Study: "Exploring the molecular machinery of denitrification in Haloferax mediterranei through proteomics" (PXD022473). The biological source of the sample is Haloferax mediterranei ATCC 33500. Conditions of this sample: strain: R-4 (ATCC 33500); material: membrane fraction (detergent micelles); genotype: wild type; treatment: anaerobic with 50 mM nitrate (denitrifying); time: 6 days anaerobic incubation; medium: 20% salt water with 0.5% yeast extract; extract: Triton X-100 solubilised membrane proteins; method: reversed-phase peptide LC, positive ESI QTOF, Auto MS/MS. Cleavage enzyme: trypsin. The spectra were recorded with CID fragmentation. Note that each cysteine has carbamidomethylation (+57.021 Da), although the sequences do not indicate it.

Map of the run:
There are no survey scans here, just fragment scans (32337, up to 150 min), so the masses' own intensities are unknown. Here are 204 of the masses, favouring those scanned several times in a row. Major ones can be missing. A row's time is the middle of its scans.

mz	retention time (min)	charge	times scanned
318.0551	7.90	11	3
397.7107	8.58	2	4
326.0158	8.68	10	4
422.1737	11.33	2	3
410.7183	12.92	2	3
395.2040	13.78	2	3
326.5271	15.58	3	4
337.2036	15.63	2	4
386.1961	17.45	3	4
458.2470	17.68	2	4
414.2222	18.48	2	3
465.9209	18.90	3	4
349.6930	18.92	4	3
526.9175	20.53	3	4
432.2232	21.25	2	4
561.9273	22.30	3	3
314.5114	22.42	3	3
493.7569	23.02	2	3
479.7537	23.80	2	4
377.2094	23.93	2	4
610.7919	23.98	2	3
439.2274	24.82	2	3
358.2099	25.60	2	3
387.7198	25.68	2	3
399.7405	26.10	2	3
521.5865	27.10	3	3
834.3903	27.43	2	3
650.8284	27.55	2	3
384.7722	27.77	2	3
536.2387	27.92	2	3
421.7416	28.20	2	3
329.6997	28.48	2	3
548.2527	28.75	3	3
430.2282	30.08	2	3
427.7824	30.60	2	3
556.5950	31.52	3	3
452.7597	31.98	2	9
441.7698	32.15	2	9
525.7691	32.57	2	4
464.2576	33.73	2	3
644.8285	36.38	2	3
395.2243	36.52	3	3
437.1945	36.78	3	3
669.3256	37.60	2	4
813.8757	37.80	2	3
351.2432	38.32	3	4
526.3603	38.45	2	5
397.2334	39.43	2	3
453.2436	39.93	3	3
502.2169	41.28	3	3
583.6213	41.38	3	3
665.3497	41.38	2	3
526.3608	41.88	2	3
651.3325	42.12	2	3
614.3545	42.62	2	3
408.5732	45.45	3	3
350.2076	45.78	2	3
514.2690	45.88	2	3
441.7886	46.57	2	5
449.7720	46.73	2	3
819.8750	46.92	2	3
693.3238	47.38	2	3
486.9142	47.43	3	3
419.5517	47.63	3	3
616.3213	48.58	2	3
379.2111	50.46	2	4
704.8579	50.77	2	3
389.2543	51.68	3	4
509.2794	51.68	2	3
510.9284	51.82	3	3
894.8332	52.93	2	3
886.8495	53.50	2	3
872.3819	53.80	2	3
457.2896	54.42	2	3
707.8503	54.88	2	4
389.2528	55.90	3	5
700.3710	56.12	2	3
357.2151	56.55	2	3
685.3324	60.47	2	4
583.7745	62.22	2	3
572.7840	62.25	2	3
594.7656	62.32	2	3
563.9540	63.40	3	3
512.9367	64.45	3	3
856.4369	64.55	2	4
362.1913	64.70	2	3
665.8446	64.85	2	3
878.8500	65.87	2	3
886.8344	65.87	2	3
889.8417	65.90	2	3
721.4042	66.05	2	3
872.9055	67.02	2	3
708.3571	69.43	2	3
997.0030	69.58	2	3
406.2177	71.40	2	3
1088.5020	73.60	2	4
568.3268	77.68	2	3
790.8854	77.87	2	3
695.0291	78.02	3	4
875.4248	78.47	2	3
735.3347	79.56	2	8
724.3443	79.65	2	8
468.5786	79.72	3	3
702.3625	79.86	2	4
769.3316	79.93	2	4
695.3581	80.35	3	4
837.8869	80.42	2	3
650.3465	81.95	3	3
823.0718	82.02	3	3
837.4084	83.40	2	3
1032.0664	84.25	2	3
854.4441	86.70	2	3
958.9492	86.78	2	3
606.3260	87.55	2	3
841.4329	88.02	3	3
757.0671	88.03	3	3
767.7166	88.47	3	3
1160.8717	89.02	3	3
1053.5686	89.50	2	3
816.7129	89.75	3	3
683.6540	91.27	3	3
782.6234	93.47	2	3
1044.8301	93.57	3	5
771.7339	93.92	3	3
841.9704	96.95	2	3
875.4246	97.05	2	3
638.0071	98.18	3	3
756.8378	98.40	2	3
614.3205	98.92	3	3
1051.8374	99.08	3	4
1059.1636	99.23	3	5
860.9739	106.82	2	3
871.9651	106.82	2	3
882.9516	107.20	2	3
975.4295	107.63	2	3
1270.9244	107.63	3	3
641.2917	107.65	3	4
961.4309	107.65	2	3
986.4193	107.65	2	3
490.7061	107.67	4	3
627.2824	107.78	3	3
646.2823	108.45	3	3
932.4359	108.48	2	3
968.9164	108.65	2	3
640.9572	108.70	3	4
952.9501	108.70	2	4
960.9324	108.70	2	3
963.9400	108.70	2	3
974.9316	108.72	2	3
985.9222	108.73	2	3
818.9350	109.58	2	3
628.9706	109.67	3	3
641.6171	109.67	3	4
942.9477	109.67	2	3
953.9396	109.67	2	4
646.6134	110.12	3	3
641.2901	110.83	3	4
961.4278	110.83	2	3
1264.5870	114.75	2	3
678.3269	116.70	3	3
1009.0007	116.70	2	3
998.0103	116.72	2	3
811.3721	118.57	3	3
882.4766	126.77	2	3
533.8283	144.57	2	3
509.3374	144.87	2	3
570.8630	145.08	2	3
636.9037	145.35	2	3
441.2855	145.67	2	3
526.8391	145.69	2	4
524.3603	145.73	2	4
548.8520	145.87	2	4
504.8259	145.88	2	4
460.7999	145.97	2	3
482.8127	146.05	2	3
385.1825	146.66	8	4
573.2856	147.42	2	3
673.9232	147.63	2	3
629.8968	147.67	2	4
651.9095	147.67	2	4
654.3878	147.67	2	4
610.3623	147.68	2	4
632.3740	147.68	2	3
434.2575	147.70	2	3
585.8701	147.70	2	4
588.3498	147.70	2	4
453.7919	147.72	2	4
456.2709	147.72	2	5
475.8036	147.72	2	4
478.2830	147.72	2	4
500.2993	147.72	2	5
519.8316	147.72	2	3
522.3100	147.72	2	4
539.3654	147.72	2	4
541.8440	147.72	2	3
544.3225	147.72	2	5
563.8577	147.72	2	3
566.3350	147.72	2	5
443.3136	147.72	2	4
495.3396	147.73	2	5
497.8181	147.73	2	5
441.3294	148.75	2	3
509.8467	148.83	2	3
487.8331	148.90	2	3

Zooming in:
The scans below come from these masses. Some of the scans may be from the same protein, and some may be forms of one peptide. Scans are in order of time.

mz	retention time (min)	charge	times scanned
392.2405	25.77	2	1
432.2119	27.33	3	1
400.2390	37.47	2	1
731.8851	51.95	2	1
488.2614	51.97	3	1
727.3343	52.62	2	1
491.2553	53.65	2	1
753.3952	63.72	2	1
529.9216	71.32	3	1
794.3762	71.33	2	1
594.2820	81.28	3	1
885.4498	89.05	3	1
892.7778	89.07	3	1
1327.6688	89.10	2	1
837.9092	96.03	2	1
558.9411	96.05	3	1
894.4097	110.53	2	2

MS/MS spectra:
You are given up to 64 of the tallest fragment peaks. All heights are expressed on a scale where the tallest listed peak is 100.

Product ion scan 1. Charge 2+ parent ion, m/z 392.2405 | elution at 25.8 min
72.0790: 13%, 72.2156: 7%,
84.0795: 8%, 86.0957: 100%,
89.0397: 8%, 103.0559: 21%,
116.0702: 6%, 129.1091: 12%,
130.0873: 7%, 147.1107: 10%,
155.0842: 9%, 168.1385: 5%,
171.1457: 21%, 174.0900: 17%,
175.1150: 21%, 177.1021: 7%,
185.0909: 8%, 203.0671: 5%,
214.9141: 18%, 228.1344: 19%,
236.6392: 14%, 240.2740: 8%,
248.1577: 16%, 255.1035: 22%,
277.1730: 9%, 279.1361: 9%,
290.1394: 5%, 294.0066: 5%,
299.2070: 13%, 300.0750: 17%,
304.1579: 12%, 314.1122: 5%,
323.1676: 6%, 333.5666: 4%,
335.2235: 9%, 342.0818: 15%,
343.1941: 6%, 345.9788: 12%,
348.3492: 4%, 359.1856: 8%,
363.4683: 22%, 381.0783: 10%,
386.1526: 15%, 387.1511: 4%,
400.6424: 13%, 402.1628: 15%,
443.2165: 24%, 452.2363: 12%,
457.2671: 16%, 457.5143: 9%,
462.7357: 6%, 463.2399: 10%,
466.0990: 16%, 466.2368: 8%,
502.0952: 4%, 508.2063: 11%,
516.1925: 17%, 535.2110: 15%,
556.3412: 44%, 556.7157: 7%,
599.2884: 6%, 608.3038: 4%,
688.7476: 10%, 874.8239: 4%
Rank 1: GGIVVNPK (80%)
Fragment annotation:
72.0790  imm. V
84.0795  imm. K-17
86.0957  imm. L/I
130.0873  y1-17
147.1107  y1
228.1344  b3
335.2235  y6^2
556.3412  y5

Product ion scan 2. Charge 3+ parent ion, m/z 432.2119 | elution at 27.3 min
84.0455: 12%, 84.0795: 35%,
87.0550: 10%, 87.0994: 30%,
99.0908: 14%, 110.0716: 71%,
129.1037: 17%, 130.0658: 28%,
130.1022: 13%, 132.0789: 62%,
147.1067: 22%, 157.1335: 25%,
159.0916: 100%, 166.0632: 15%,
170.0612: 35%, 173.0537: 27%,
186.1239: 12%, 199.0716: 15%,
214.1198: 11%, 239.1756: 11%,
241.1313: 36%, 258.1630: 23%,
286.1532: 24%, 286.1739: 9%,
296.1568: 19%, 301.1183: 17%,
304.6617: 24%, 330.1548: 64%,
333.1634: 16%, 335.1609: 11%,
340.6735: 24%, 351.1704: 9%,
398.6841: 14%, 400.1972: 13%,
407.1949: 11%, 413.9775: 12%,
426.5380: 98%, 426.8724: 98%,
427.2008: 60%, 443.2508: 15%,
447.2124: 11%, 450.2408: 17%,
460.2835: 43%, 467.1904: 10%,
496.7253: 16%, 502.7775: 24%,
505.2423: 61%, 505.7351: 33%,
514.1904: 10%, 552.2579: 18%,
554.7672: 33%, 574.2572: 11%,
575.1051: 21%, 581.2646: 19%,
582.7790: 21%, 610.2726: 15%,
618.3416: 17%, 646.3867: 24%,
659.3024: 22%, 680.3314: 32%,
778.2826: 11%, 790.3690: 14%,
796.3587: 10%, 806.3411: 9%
Rank 1: WVNVHPDNGEK (99%)
Fragment annotation:
84.0455  imm. E-18
84.0795  imm. K-17
87.0550  imm. N
110.0716  imm. H
129.1037  y1-18
130.0658  y2-17^2
159.0916  imm. W
258.1630  a2
286.1532  b2
330.1548  y6^2
398.6841  y7^2
400.1972  b3
426.5380  precursor-17^3
426.8724  precursor-17^3 13C
447.2124  y4
496.7253  y9-17^2
505.2423  y9^2
554.7672  y10^2
659.3024  y6
796.3587  y7

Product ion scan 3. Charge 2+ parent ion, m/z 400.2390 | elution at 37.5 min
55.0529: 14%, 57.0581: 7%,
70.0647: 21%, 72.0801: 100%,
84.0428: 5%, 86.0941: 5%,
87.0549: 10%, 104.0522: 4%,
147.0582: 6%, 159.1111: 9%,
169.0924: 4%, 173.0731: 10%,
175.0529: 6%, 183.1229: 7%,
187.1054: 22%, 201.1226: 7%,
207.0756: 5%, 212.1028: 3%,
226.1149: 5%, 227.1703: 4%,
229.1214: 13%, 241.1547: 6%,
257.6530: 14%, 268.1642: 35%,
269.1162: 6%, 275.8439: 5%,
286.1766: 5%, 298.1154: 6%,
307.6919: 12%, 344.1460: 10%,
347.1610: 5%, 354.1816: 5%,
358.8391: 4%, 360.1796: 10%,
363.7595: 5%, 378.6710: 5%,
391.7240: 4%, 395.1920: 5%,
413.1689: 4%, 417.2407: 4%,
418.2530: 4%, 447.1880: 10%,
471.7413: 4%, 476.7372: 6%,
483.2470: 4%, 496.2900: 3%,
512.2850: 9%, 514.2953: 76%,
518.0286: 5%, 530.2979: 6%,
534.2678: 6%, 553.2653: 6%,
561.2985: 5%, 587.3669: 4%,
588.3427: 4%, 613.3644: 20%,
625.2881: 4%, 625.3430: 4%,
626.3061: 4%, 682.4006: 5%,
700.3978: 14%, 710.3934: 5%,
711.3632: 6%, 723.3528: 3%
Rank 1: VSVPLER (95%)
Fragment annotation:
70.0647  imm. P
72.0801  imm. V
84.0428  imm. E-18
86.0941  imm. L/I
159.1111  a2
187.1054  b2
257.6530  y4^2
268.1642  b3-18
286.1766  b3
391.7240  precursor-17^2
417.2407  y3
496.2900  y4-18
514.2953  y4
613.3644  y5
682.4006  y6-18
700.3978  y6

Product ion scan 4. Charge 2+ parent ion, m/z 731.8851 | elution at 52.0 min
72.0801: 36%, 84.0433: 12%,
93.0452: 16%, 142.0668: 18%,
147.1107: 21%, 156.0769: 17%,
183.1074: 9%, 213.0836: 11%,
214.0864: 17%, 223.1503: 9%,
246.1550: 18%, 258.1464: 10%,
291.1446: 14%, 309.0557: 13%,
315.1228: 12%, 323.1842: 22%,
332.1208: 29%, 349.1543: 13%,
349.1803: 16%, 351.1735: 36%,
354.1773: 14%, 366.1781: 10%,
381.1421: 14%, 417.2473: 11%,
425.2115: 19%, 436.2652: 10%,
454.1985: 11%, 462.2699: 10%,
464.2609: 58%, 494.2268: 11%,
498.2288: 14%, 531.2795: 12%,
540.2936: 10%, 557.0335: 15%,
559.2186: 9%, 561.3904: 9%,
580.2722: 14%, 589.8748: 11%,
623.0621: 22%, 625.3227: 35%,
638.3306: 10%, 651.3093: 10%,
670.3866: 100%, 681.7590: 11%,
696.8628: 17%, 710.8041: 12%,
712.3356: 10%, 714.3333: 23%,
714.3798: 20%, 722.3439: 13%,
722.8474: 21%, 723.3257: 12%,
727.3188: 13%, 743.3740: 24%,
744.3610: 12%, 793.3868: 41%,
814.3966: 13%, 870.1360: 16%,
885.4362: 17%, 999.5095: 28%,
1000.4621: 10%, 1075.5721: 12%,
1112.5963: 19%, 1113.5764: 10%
Rank 1: AAAHLDVDPGVIER (90%)
Fragment annotation:
72.0801  imm. V
84.0433  imm. E-18
323.1842  a4
351.1735  b4
366.1781  int(HLD)
417.2473  y3
436.2652  a5
464.2609  b5
625.3227  y11^2
670.3866  y6
793.3868  b8
999.5095  y9
1112.5963  y10

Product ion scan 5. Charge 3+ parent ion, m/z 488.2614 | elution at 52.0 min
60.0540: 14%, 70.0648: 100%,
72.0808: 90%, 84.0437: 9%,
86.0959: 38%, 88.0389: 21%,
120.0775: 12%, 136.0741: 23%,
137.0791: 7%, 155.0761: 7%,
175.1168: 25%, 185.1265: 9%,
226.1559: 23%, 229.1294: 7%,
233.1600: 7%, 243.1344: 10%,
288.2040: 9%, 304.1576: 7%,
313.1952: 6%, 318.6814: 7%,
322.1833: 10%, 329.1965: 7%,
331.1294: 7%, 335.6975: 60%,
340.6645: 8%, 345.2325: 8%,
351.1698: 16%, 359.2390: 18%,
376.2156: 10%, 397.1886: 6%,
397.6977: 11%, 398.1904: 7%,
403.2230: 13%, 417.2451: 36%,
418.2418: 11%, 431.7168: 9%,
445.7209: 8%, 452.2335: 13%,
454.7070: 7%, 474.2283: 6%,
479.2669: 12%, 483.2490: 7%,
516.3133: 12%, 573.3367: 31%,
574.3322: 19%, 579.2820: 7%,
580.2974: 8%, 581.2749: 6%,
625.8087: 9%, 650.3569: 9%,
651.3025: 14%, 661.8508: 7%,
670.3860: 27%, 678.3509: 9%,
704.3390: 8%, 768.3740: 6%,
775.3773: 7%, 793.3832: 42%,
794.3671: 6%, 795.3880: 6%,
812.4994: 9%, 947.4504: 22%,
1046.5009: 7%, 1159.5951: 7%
The same neutral mass as scan 4, in a different charge state and at about the same time. The peaks in common include that scan's b4, b8, y3 and y6.
Rank 1: AAAHLDVDPGVIER (99%)
Fragment annotation:
70.0648  imm. P
72.0808  imm. V
84.0437  imm. E-18
86.0959  imm. L/I
88.0389  imm. D
175.1168  y1
304.1576  y2
322.1833  int(AHL)
335.6975  y6^2
351.1698  b4
397.1886  b8^2
417.2451  y3
445.7209  b9^2
474.2283  b10^2
516.3133  y4
573.3367  y5
579.2820  b6
580.2974  b12^2
650.3569  a7
670.3860  y6
678.3509  b7
768.3740  y7-17
775.3773  b8-18
793.3832  b8
947.4504  b10
1046.5009  b11
1159.5951  b12

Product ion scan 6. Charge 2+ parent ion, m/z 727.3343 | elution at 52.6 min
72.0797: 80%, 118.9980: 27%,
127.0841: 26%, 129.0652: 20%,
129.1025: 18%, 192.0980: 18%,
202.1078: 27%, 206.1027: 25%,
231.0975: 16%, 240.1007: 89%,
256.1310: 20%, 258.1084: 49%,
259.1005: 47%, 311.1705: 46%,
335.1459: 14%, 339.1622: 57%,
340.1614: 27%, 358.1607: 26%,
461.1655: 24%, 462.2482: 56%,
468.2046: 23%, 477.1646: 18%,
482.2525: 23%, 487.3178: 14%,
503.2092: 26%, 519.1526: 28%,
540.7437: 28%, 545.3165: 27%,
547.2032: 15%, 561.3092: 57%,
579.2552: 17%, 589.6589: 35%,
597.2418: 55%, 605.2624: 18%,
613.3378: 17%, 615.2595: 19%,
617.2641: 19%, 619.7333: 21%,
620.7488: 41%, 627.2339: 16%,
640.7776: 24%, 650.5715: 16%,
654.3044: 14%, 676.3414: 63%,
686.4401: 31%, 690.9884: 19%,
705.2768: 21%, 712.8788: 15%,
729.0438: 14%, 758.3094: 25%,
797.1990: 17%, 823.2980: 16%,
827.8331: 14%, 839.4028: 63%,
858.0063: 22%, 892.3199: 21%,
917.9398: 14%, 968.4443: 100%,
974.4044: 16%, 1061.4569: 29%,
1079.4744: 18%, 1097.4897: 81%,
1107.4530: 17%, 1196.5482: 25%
Rank 1: EQVEEYDVTWR (99%)
Fragment annotation:
72.0797  imm. V
240.1007  b2-18
258.1084  b2
339.1622  b3-18
358.1607  int(VEE)
462.2482  y3
468.2046  b4-18
561.3092  y4
597.2418  b5-18
615.2595  b5
654.3044  y10-17^2
676.3414  y5
839.4028  y6
968.4443  y7
974.4044  b8-18
1079.4744  y8-18
1097.4897  y8
1196.5482  y9

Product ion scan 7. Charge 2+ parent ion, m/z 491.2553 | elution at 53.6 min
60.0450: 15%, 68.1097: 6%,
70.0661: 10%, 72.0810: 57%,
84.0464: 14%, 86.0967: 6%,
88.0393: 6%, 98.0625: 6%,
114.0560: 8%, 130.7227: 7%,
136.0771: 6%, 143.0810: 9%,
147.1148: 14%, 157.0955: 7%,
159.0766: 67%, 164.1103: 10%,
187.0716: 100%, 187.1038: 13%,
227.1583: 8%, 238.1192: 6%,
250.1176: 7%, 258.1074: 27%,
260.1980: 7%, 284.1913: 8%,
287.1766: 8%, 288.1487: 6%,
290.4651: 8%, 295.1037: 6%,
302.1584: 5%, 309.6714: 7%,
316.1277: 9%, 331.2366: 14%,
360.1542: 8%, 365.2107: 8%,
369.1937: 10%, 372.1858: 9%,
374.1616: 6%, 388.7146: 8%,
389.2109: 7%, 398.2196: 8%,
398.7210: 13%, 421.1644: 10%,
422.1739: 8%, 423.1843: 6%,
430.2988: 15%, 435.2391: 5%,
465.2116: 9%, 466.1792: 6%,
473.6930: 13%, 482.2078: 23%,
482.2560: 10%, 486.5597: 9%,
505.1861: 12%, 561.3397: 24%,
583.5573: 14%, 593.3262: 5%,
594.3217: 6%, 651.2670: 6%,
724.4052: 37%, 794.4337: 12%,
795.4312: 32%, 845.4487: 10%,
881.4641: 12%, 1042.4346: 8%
Rank 1: DAAYMVALK (99%)
Fragment annotation:
72.0810  imm. V
86.0967  imm. L/I
88.0393  a1
136.0771  imm. Y
143.0810  int(AA)
147.1148  y1
159.0766  a2
187.0716  b2
258.1074  b3
260.1980  y2
331.2366  y3
398.2196  y7^2
421.1644  b4
430.2988  y4
465.2116  int(AYMV)
482.2560  precursor-18^2
561.3397  y5
724.4052  y6
795.4312  y7

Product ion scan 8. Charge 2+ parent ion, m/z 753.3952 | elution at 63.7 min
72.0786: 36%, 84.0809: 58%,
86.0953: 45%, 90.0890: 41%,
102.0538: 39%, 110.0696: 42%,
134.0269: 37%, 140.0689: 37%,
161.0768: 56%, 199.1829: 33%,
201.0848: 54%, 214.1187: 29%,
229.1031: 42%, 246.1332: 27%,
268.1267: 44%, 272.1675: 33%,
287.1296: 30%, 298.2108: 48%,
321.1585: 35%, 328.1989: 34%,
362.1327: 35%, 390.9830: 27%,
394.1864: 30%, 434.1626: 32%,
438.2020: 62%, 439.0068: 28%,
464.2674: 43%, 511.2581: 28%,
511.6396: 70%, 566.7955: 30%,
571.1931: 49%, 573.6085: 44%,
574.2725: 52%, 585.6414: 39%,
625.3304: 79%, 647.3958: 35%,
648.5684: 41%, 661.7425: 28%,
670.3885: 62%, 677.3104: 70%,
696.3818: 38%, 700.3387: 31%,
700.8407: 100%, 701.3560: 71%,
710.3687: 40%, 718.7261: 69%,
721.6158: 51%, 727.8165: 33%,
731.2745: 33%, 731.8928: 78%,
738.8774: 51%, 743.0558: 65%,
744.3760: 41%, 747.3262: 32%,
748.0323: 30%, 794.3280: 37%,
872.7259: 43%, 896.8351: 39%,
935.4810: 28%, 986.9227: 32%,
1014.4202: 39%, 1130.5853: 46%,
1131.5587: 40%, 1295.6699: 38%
Rank 1: unknown

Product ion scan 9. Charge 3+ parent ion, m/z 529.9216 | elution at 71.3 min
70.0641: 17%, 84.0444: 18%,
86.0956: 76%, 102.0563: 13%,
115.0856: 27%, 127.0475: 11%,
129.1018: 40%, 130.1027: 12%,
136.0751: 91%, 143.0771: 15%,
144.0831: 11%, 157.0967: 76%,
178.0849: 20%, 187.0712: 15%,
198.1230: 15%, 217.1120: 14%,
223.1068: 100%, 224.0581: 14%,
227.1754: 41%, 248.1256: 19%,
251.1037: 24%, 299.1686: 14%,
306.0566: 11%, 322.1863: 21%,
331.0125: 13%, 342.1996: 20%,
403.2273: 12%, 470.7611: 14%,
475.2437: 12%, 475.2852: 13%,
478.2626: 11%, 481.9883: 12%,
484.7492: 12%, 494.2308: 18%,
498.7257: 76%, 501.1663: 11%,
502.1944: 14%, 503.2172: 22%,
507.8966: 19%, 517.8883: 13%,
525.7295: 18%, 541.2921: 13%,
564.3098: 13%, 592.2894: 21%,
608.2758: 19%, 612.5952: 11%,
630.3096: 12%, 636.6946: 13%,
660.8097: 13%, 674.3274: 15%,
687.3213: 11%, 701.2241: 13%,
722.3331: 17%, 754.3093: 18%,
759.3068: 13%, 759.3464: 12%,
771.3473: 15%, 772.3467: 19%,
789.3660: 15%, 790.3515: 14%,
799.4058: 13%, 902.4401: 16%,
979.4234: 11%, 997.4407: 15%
Rank 1: SYIDLPQYNGDFR (99%)
Fragment annotation:
70.0641  imm. P
84.0444  imm. Q-17
86.0956  imm. L/I
136.0751  imm. Y
223.1068  a2
251.1037  b2
322.1863  y2
342.1996  int(IDL)
494.2308  y4
498.7257  y8^2
592.2894  b5
608.2758  y5
660.8097  y11-17^2
754.3093  y6-17
771.3473  y6
799.4058  b7-18
979.4234  y8-17

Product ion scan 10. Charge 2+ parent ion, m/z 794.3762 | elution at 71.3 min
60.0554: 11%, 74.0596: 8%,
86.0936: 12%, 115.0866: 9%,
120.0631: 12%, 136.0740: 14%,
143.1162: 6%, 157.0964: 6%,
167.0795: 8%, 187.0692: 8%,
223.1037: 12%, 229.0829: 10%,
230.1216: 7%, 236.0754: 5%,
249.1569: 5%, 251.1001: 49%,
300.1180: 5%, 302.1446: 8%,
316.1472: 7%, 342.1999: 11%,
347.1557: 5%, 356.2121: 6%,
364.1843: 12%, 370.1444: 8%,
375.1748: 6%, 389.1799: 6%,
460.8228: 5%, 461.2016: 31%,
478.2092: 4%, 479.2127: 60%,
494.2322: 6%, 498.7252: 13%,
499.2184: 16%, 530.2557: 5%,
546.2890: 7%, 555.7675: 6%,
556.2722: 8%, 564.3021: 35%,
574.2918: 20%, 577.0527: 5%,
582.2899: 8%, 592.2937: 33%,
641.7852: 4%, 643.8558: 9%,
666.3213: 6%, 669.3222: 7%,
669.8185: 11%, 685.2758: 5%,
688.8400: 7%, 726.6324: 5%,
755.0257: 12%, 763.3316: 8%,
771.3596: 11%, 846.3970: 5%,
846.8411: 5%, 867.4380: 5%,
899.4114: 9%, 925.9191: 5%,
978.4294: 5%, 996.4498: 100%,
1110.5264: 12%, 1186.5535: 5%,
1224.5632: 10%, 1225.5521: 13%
The same neutral mass as scan 9, at another charge and at about the same time. The peaks in common include scan 9's b2, b5, y4 and y8^2.
Rank 1: SYIDLPQYNGDFR (99%)
Fragment annotation:
86.0936  imm. L/I
136.0740  imm. Y
223.1037  a2
251.1001  b2
342.1999  int(IDL)
364.1843  b3
389.1799  int(PQY)
461.2016  b4-18
479.2127  b4
494.2322  y4
498.7252  y8^2
564.3021  a5
574.2918  b5-18
592.2937  b5
669.3222  y11^2
669.8185  y11^2 13C
899.4114  y7
978.4294  y8-18
996.4498  y8
1224.5632  y10

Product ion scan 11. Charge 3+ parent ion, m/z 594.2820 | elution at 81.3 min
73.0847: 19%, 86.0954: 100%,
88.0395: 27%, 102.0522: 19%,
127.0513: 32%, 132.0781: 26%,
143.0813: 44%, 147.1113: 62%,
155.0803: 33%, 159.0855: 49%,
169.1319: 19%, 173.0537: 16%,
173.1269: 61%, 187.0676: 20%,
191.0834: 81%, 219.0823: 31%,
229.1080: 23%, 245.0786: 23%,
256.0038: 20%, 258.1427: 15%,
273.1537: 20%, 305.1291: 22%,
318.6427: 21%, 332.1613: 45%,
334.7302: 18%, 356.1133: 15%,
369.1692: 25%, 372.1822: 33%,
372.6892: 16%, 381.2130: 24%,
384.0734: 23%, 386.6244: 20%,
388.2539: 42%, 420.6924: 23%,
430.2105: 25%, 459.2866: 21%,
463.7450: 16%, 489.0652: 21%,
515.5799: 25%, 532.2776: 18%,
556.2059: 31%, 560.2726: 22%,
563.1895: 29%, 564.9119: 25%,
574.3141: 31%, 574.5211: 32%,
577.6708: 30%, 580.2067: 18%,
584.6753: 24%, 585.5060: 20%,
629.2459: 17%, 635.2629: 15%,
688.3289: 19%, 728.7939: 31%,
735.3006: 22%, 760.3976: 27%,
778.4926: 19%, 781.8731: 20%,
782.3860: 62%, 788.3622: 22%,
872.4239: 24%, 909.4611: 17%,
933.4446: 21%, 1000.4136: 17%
Rank 1: SMPAYLDAGDWDAAGIK (90%)
Fragment annotation:
86.0954  imm. L/I
88.0395  imm. D
147.1113  y1
191.0834  a2
219.0823  b2
332.1613  int(PAY)
372.1822  y7-17^2
388.2539  y4
459.2866  y5
574.3141  y6
760.3976  y7
781.8731  y15^2

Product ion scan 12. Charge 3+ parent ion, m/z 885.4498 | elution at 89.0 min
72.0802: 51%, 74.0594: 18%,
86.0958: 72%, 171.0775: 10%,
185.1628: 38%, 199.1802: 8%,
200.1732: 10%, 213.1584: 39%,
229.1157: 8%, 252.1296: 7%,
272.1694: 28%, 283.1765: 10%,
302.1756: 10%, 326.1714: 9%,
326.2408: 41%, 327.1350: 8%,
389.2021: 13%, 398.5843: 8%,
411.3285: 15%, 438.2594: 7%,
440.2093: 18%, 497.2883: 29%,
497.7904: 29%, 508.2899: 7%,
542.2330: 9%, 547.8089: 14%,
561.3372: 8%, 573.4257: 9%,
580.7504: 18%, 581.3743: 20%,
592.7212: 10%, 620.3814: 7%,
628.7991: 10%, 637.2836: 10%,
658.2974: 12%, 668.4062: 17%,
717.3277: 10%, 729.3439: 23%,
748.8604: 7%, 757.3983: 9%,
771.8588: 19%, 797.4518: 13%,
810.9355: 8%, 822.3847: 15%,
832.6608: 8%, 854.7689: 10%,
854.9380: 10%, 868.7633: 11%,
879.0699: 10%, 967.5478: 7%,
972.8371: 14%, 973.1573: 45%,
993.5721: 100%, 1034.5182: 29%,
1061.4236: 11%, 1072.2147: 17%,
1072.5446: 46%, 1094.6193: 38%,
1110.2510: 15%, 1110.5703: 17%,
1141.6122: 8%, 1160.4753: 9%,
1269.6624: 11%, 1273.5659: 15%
Rank 1: AGSIEEAAGCDVLSTVTPVESPIVPR (90%)
Fragment annotation:
72.0802  imm. V
74.0594  imm. T
86.0958  imm. L/I
272.1694  y2
326.1714  int(PVE)
389.2021  int(STVT)
440.2093  b5-18
497.2883  y9^2
497.7904  y9^2 13C
547.8089  y10^2
581.3743  y5
658.2974  b7
668.4062  y6
729.3439  b8
797.4518  y7
993.5721  y9
1061.4236  b11
1094.6193  y10
1160.4753  b12
1273.5659  b13

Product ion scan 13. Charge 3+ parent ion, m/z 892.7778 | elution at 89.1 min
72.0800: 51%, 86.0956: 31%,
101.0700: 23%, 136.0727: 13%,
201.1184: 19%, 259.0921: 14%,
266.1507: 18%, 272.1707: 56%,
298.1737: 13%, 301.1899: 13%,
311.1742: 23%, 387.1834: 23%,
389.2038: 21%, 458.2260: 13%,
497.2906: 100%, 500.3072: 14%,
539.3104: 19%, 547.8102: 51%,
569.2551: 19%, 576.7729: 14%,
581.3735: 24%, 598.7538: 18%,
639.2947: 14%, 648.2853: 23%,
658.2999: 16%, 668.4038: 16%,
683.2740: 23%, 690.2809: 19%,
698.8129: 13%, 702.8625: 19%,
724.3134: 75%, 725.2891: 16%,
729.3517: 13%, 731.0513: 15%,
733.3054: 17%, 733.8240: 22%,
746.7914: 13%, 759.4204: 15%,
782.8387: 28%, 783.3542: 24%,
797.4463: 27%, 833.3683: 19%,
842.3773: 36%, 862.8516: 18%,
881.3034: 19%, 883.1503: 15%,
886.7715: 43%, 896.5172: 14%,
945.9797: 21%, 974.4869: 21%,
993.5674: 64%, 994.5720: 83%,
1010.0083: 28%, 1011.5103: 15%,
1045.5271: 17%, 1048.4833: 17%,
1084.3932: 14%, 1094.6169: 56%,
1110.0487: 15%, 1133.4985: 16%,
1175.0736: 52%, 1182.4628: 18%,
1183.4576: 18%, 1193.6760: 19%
Relative to scan 12, the neutral mass is about 21.98 Da heavier. The peaks in common include that scan's y2, y5, y6, y7, y9, y9^2, y10 and y10^2. Shifted by that mass: that scan's b12 to 1182.4628.
Rank 1: AGSIEEAAGCDVLSTVTPVESPIVPR, carrying a sodium ion in place of a proton (+21.982 Da) at an undetermined site (90%)
Fragment annotation:
72.0800  imm. V
86.0956  imm. L/I
101.0700  a2
259.0921  int(EE)
272.1707  y2
298.1737  int(VTP)
311.1742  b4-18
387.1834  int(GSIE)
389.2038  int(STVT)
458.2260  b5
497.2906  y9^2
547.8102  y10^2
569.2551  b6-18
581.3735  y5
658.2999  b7
668.4038  y6
797.4463  y7
886.7715  precursor-18^3
896.5172  y8
945.9797  y17^2
974.4869  y18^2
993.5674  y9
1010.0083  y19^2
1045.5271  y20^2
1094.6169  y10
1110.0487  y21^2
1182.4628  b12
1183.4576  b12 13C
1193.6760  y11

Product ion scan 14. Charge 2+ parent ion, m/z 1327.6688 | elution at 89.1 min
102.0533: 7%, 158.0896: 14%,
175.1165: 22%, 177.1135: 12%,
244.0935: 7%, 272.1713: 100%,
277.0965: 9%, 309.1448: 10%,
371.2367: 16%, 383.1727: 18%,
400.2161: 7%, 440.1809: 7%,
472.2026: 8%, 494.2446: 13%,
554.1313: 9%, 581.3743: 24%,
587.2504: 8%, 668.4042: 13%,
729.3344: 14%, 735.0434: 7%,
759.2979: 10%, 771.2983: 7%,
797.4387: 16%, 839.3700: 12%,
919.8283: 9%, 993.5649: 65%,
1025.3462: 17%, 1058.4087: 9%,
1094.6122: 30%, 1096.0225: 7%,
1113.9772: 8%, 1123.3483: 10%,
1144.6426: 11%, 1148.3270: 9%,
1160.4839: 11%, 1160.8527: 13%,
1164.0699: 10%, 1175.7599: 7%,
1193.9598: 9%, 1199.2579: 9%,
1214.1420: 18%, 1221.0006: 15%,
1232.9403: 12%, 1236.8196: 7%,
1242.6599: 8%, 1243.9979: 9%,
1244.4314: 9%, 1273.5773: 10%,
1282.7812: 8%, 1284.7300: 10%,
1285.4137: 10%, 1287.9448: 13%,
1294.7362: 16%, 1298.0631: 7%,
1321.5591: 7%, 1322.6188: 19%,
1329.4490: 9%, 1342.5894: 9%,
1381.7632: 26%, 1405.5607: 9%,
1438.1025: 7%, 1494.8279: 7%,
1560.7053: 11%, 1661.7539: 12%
The same neutral mass as scan 12, at another charge and at about the same time. Shared peaks include scan 12's b12, b13, y2, y5, y6, y7, y9 and y10.
Rank 1: AGSIEEAAGCDVLSTVTPVESPIVPR (90%)
Fragment annotation:
102.0533  imm. E
158.0896  y1-17
175.1165  y1
272.1713  y2
371.2367  y3
581.3743  y5
668.4042  y6
729.3344  b8
797.4387  y7
993.5649  y9
1094.6122  y10
1160.4839  b12
1273.5773  b13
1294.7362  y12
1342.5894  b14-18
1381.7632  y13
1494.8279  y14
1560.7053  b16
1661.7539  b17

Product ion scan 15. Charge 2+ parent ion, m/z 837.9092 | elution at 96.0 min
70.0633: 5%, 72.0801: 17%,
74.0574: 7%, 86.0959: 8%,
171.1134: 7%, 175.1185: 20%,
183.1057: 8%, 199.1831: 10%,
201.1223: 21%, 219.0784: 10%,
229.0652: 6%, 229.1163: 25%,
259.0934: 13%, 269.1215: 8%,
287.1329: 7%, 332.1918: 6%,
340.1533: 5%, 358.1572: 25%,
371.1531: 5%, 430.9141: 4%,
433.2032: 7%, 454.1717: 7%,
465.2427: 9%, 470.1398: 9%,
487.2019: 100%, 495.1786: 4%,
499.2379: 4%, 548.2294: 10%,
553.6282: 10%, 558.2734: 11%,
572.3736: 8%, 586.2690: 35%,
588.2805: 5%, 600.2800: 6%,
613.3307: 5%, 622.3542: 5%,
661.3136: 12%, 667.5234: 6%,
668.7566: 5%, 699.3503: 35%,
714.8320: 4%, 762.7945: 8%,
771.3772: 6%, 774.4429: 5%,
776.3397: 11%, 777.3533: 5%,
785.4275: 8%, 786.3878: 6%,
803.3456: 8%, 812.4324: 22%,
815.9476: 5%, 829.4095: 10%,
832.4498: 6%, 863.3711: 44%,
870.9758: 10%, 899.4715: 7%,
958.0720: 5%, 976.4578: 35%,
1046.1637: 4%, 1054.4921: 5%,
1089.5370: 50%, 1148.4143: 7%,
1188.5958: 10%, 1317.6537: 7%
Rank 1: DIEEVIISDLDEER (99%)
Fragment annotation:
72.0801  imm. V
86.0959  imm. L/I
175.1185  y1
201.1223  a2
229.1163  b2
259.0934  int(EE)
287.1329  y2-17
340.1533  b3-18
358.1572  b3
433.2032  y3
487.2019  b4
548.2294  y4
558.2734  a5
586.2690  b5
661.3136  y5
699.3503  b6
771.3772  y13-18^2
776.3397  y6
812.4324  b7
863.3711  y7
899.4715  b8
976.4578  y8
1089.5370  y9
1188.5958  y10
1317.6537  y11

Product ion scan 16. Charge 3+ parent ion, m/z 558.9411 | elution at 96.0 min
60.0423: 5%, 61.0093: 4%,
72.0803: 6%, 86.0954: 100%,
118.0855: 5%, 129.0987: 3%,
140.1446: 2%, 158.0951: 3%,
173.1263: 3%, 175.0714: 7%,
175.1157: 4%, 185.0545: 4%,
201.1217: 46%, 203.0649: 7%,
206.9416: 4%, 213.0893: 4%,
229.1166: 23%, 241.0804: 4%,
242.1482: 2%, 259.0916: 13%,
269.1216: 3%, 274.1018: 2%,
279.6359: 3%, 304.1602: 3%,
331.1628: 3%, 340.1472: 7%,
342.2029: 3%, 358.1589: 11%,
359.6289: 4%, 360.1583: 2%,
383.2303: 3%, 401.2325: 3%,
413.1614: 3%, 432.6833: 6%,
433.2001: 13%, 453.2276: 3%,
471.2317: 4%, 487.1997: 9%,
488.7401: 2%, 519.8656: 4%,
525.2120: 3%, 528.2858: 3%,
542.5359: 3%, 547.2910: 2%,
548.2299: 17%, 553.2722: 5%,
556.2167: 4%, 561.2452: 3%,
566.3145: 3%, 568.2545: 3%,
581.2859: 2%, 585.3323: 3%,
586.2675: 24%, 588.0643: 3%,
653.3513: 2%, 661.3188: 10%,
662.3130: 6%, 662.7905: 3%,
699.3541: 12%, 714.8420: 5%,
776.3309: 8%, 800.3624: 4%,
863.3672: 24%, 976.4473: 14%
Same neutral mass as scan 15, in a different charge state and at about the same time. Recurring here: scan 15's b6, y1, y3, y4, y5, y6, y7 and y8.
Rank 1: DIEEVIISDLDEER (99%)
Fragment annotation:
72.0803  imm. V
86.0954  imm. L/I
158.0951  y1-17
175.0714  int(SD-28)
175.1157  y1
185.0545  int(SD-18)
201.1217  a2
203.0649  int(SD)
229.1166  b2
241.0804  int(EE-18)
259.0916  int(EE)
304.1602  y2
331.1628  y5^2
340.1472  b3-18
358.1589  b3
433.2001  y3
487.1997  b4
488.7401  y8^2
548.2299  y4
553.2722  precursor-17^3
568.2545  b5-18
586.2675  b5
661.3188  y5
699.3541  b6
714.8420  y12-18^2
776.3309  y6
863.3672  y7
976.4473  y8

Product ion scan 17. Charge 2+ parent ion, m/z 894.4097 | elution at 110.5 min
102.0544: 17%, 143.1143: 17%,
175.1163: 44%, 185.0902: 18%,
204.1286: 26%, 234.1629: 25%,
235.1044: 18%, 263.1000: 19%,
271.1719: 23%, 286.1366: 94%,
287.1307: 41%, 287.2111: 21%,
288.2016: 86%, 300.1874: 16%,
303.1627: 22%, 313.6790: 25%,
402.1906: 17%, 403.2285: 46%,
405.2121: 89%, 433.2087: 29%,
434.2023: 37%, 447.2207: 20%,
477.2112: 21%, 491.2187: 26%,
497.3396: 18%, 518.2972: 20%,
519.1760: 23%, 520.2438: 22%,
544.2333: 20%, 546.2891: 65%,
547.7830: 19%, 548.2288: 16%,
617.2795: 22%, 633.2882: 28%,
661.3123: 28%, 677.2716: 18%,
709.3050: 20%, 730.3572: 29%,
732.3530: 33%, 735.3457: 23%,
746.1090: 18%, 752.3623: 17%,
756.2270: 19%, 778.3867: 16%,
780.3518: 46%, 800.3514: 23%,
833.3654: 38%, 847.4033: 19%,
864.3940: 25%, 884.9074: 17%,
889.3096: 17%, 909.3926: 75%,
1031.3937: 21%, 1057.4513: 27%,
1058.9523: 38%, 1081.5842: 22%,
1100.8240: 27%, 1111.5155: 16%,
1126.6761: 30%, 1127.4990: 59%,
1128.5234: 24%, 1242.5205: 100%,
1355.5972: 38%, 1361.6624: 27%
Rank 1: VADFIDAFEDDFDIR (99%)
Fragment annotation:
102.0544  imm. E
175.1163  y1
235.1044  int(DF-28)
263.1000  int(DF)
271.1719  y2-17
286.1366  b3
288.2016  y2
403.2285  y3
405.2121  a4
433.2087  b4
447.2207  int(ADFI)
518.2972  a5
546.2891  b5
661.3123  b6
732.3530  b7
780.3518  y6
800.3514  y13-18^2
909.3926  y7
1127.4990  y9
1242.5205  y10
1355.5972  y11

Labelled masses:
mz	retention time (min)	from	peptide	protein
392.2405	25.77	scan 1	GGIVVNPK (uncertain)	gdhA1, if the peptide is right
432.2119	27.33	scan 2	WVNVHPDNGEK	ocd1
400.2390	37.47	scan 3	VSVPLER	gdhA1
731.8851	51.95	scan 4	AAAHLDVDPGVIER	gdhA1
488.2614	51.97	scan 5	AAAHLDVDPGVIER	gdhA1
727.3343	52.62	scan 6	EQVEEYDVTWR	gdhA1
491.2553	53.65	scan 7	DAAYMVALK	gdhA1
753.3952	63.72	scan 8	unknown	-
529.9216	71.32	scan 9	SYIDLPQYNGDFR	ocd1
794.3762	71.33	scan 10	SYIDLPQYNGDFR	ocd1
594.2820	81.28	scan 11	SMPAYLDAGDWDAAGIK	ocd1
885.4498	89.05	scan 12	AGSIEEAAGCDVLSTVTPVESPIVPR	ocd1
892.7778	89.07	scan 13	AGSIEEAAGCDVLSTVTPVESPIVPR with a sodium ion in place of a proton (+21.982 Da); the site is not settled	ocd1
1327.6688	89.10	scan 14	AGSIEEAAGCDVLSTVTPVESPIVPR	ocd1
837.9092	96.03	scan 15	DIEEVIISDLDEER	ocd1
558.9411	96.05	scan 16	DIEEVIISDLDEER	ocd1
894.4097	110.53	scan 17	VADFIDAFEDDFDIR	ocd1

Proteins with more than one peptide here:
- Scans 2, 9, 10, 11, 12, 13, 14, 15, 16 and 17: 6 peptides of Alanine dehydrogenase (ocd1, I3R1P5). These scans cover residues 43-83 and 157-211 of its 332 residues.
- Scans 3, 4, 5, 6 and 7: 4 peptides of Glutamate dehydrogenase (gdhA1, I3R4R3). These scans cover residues 30-43, 53-59 and 396-415 of its 428 residues. Scan 1 may belong here too.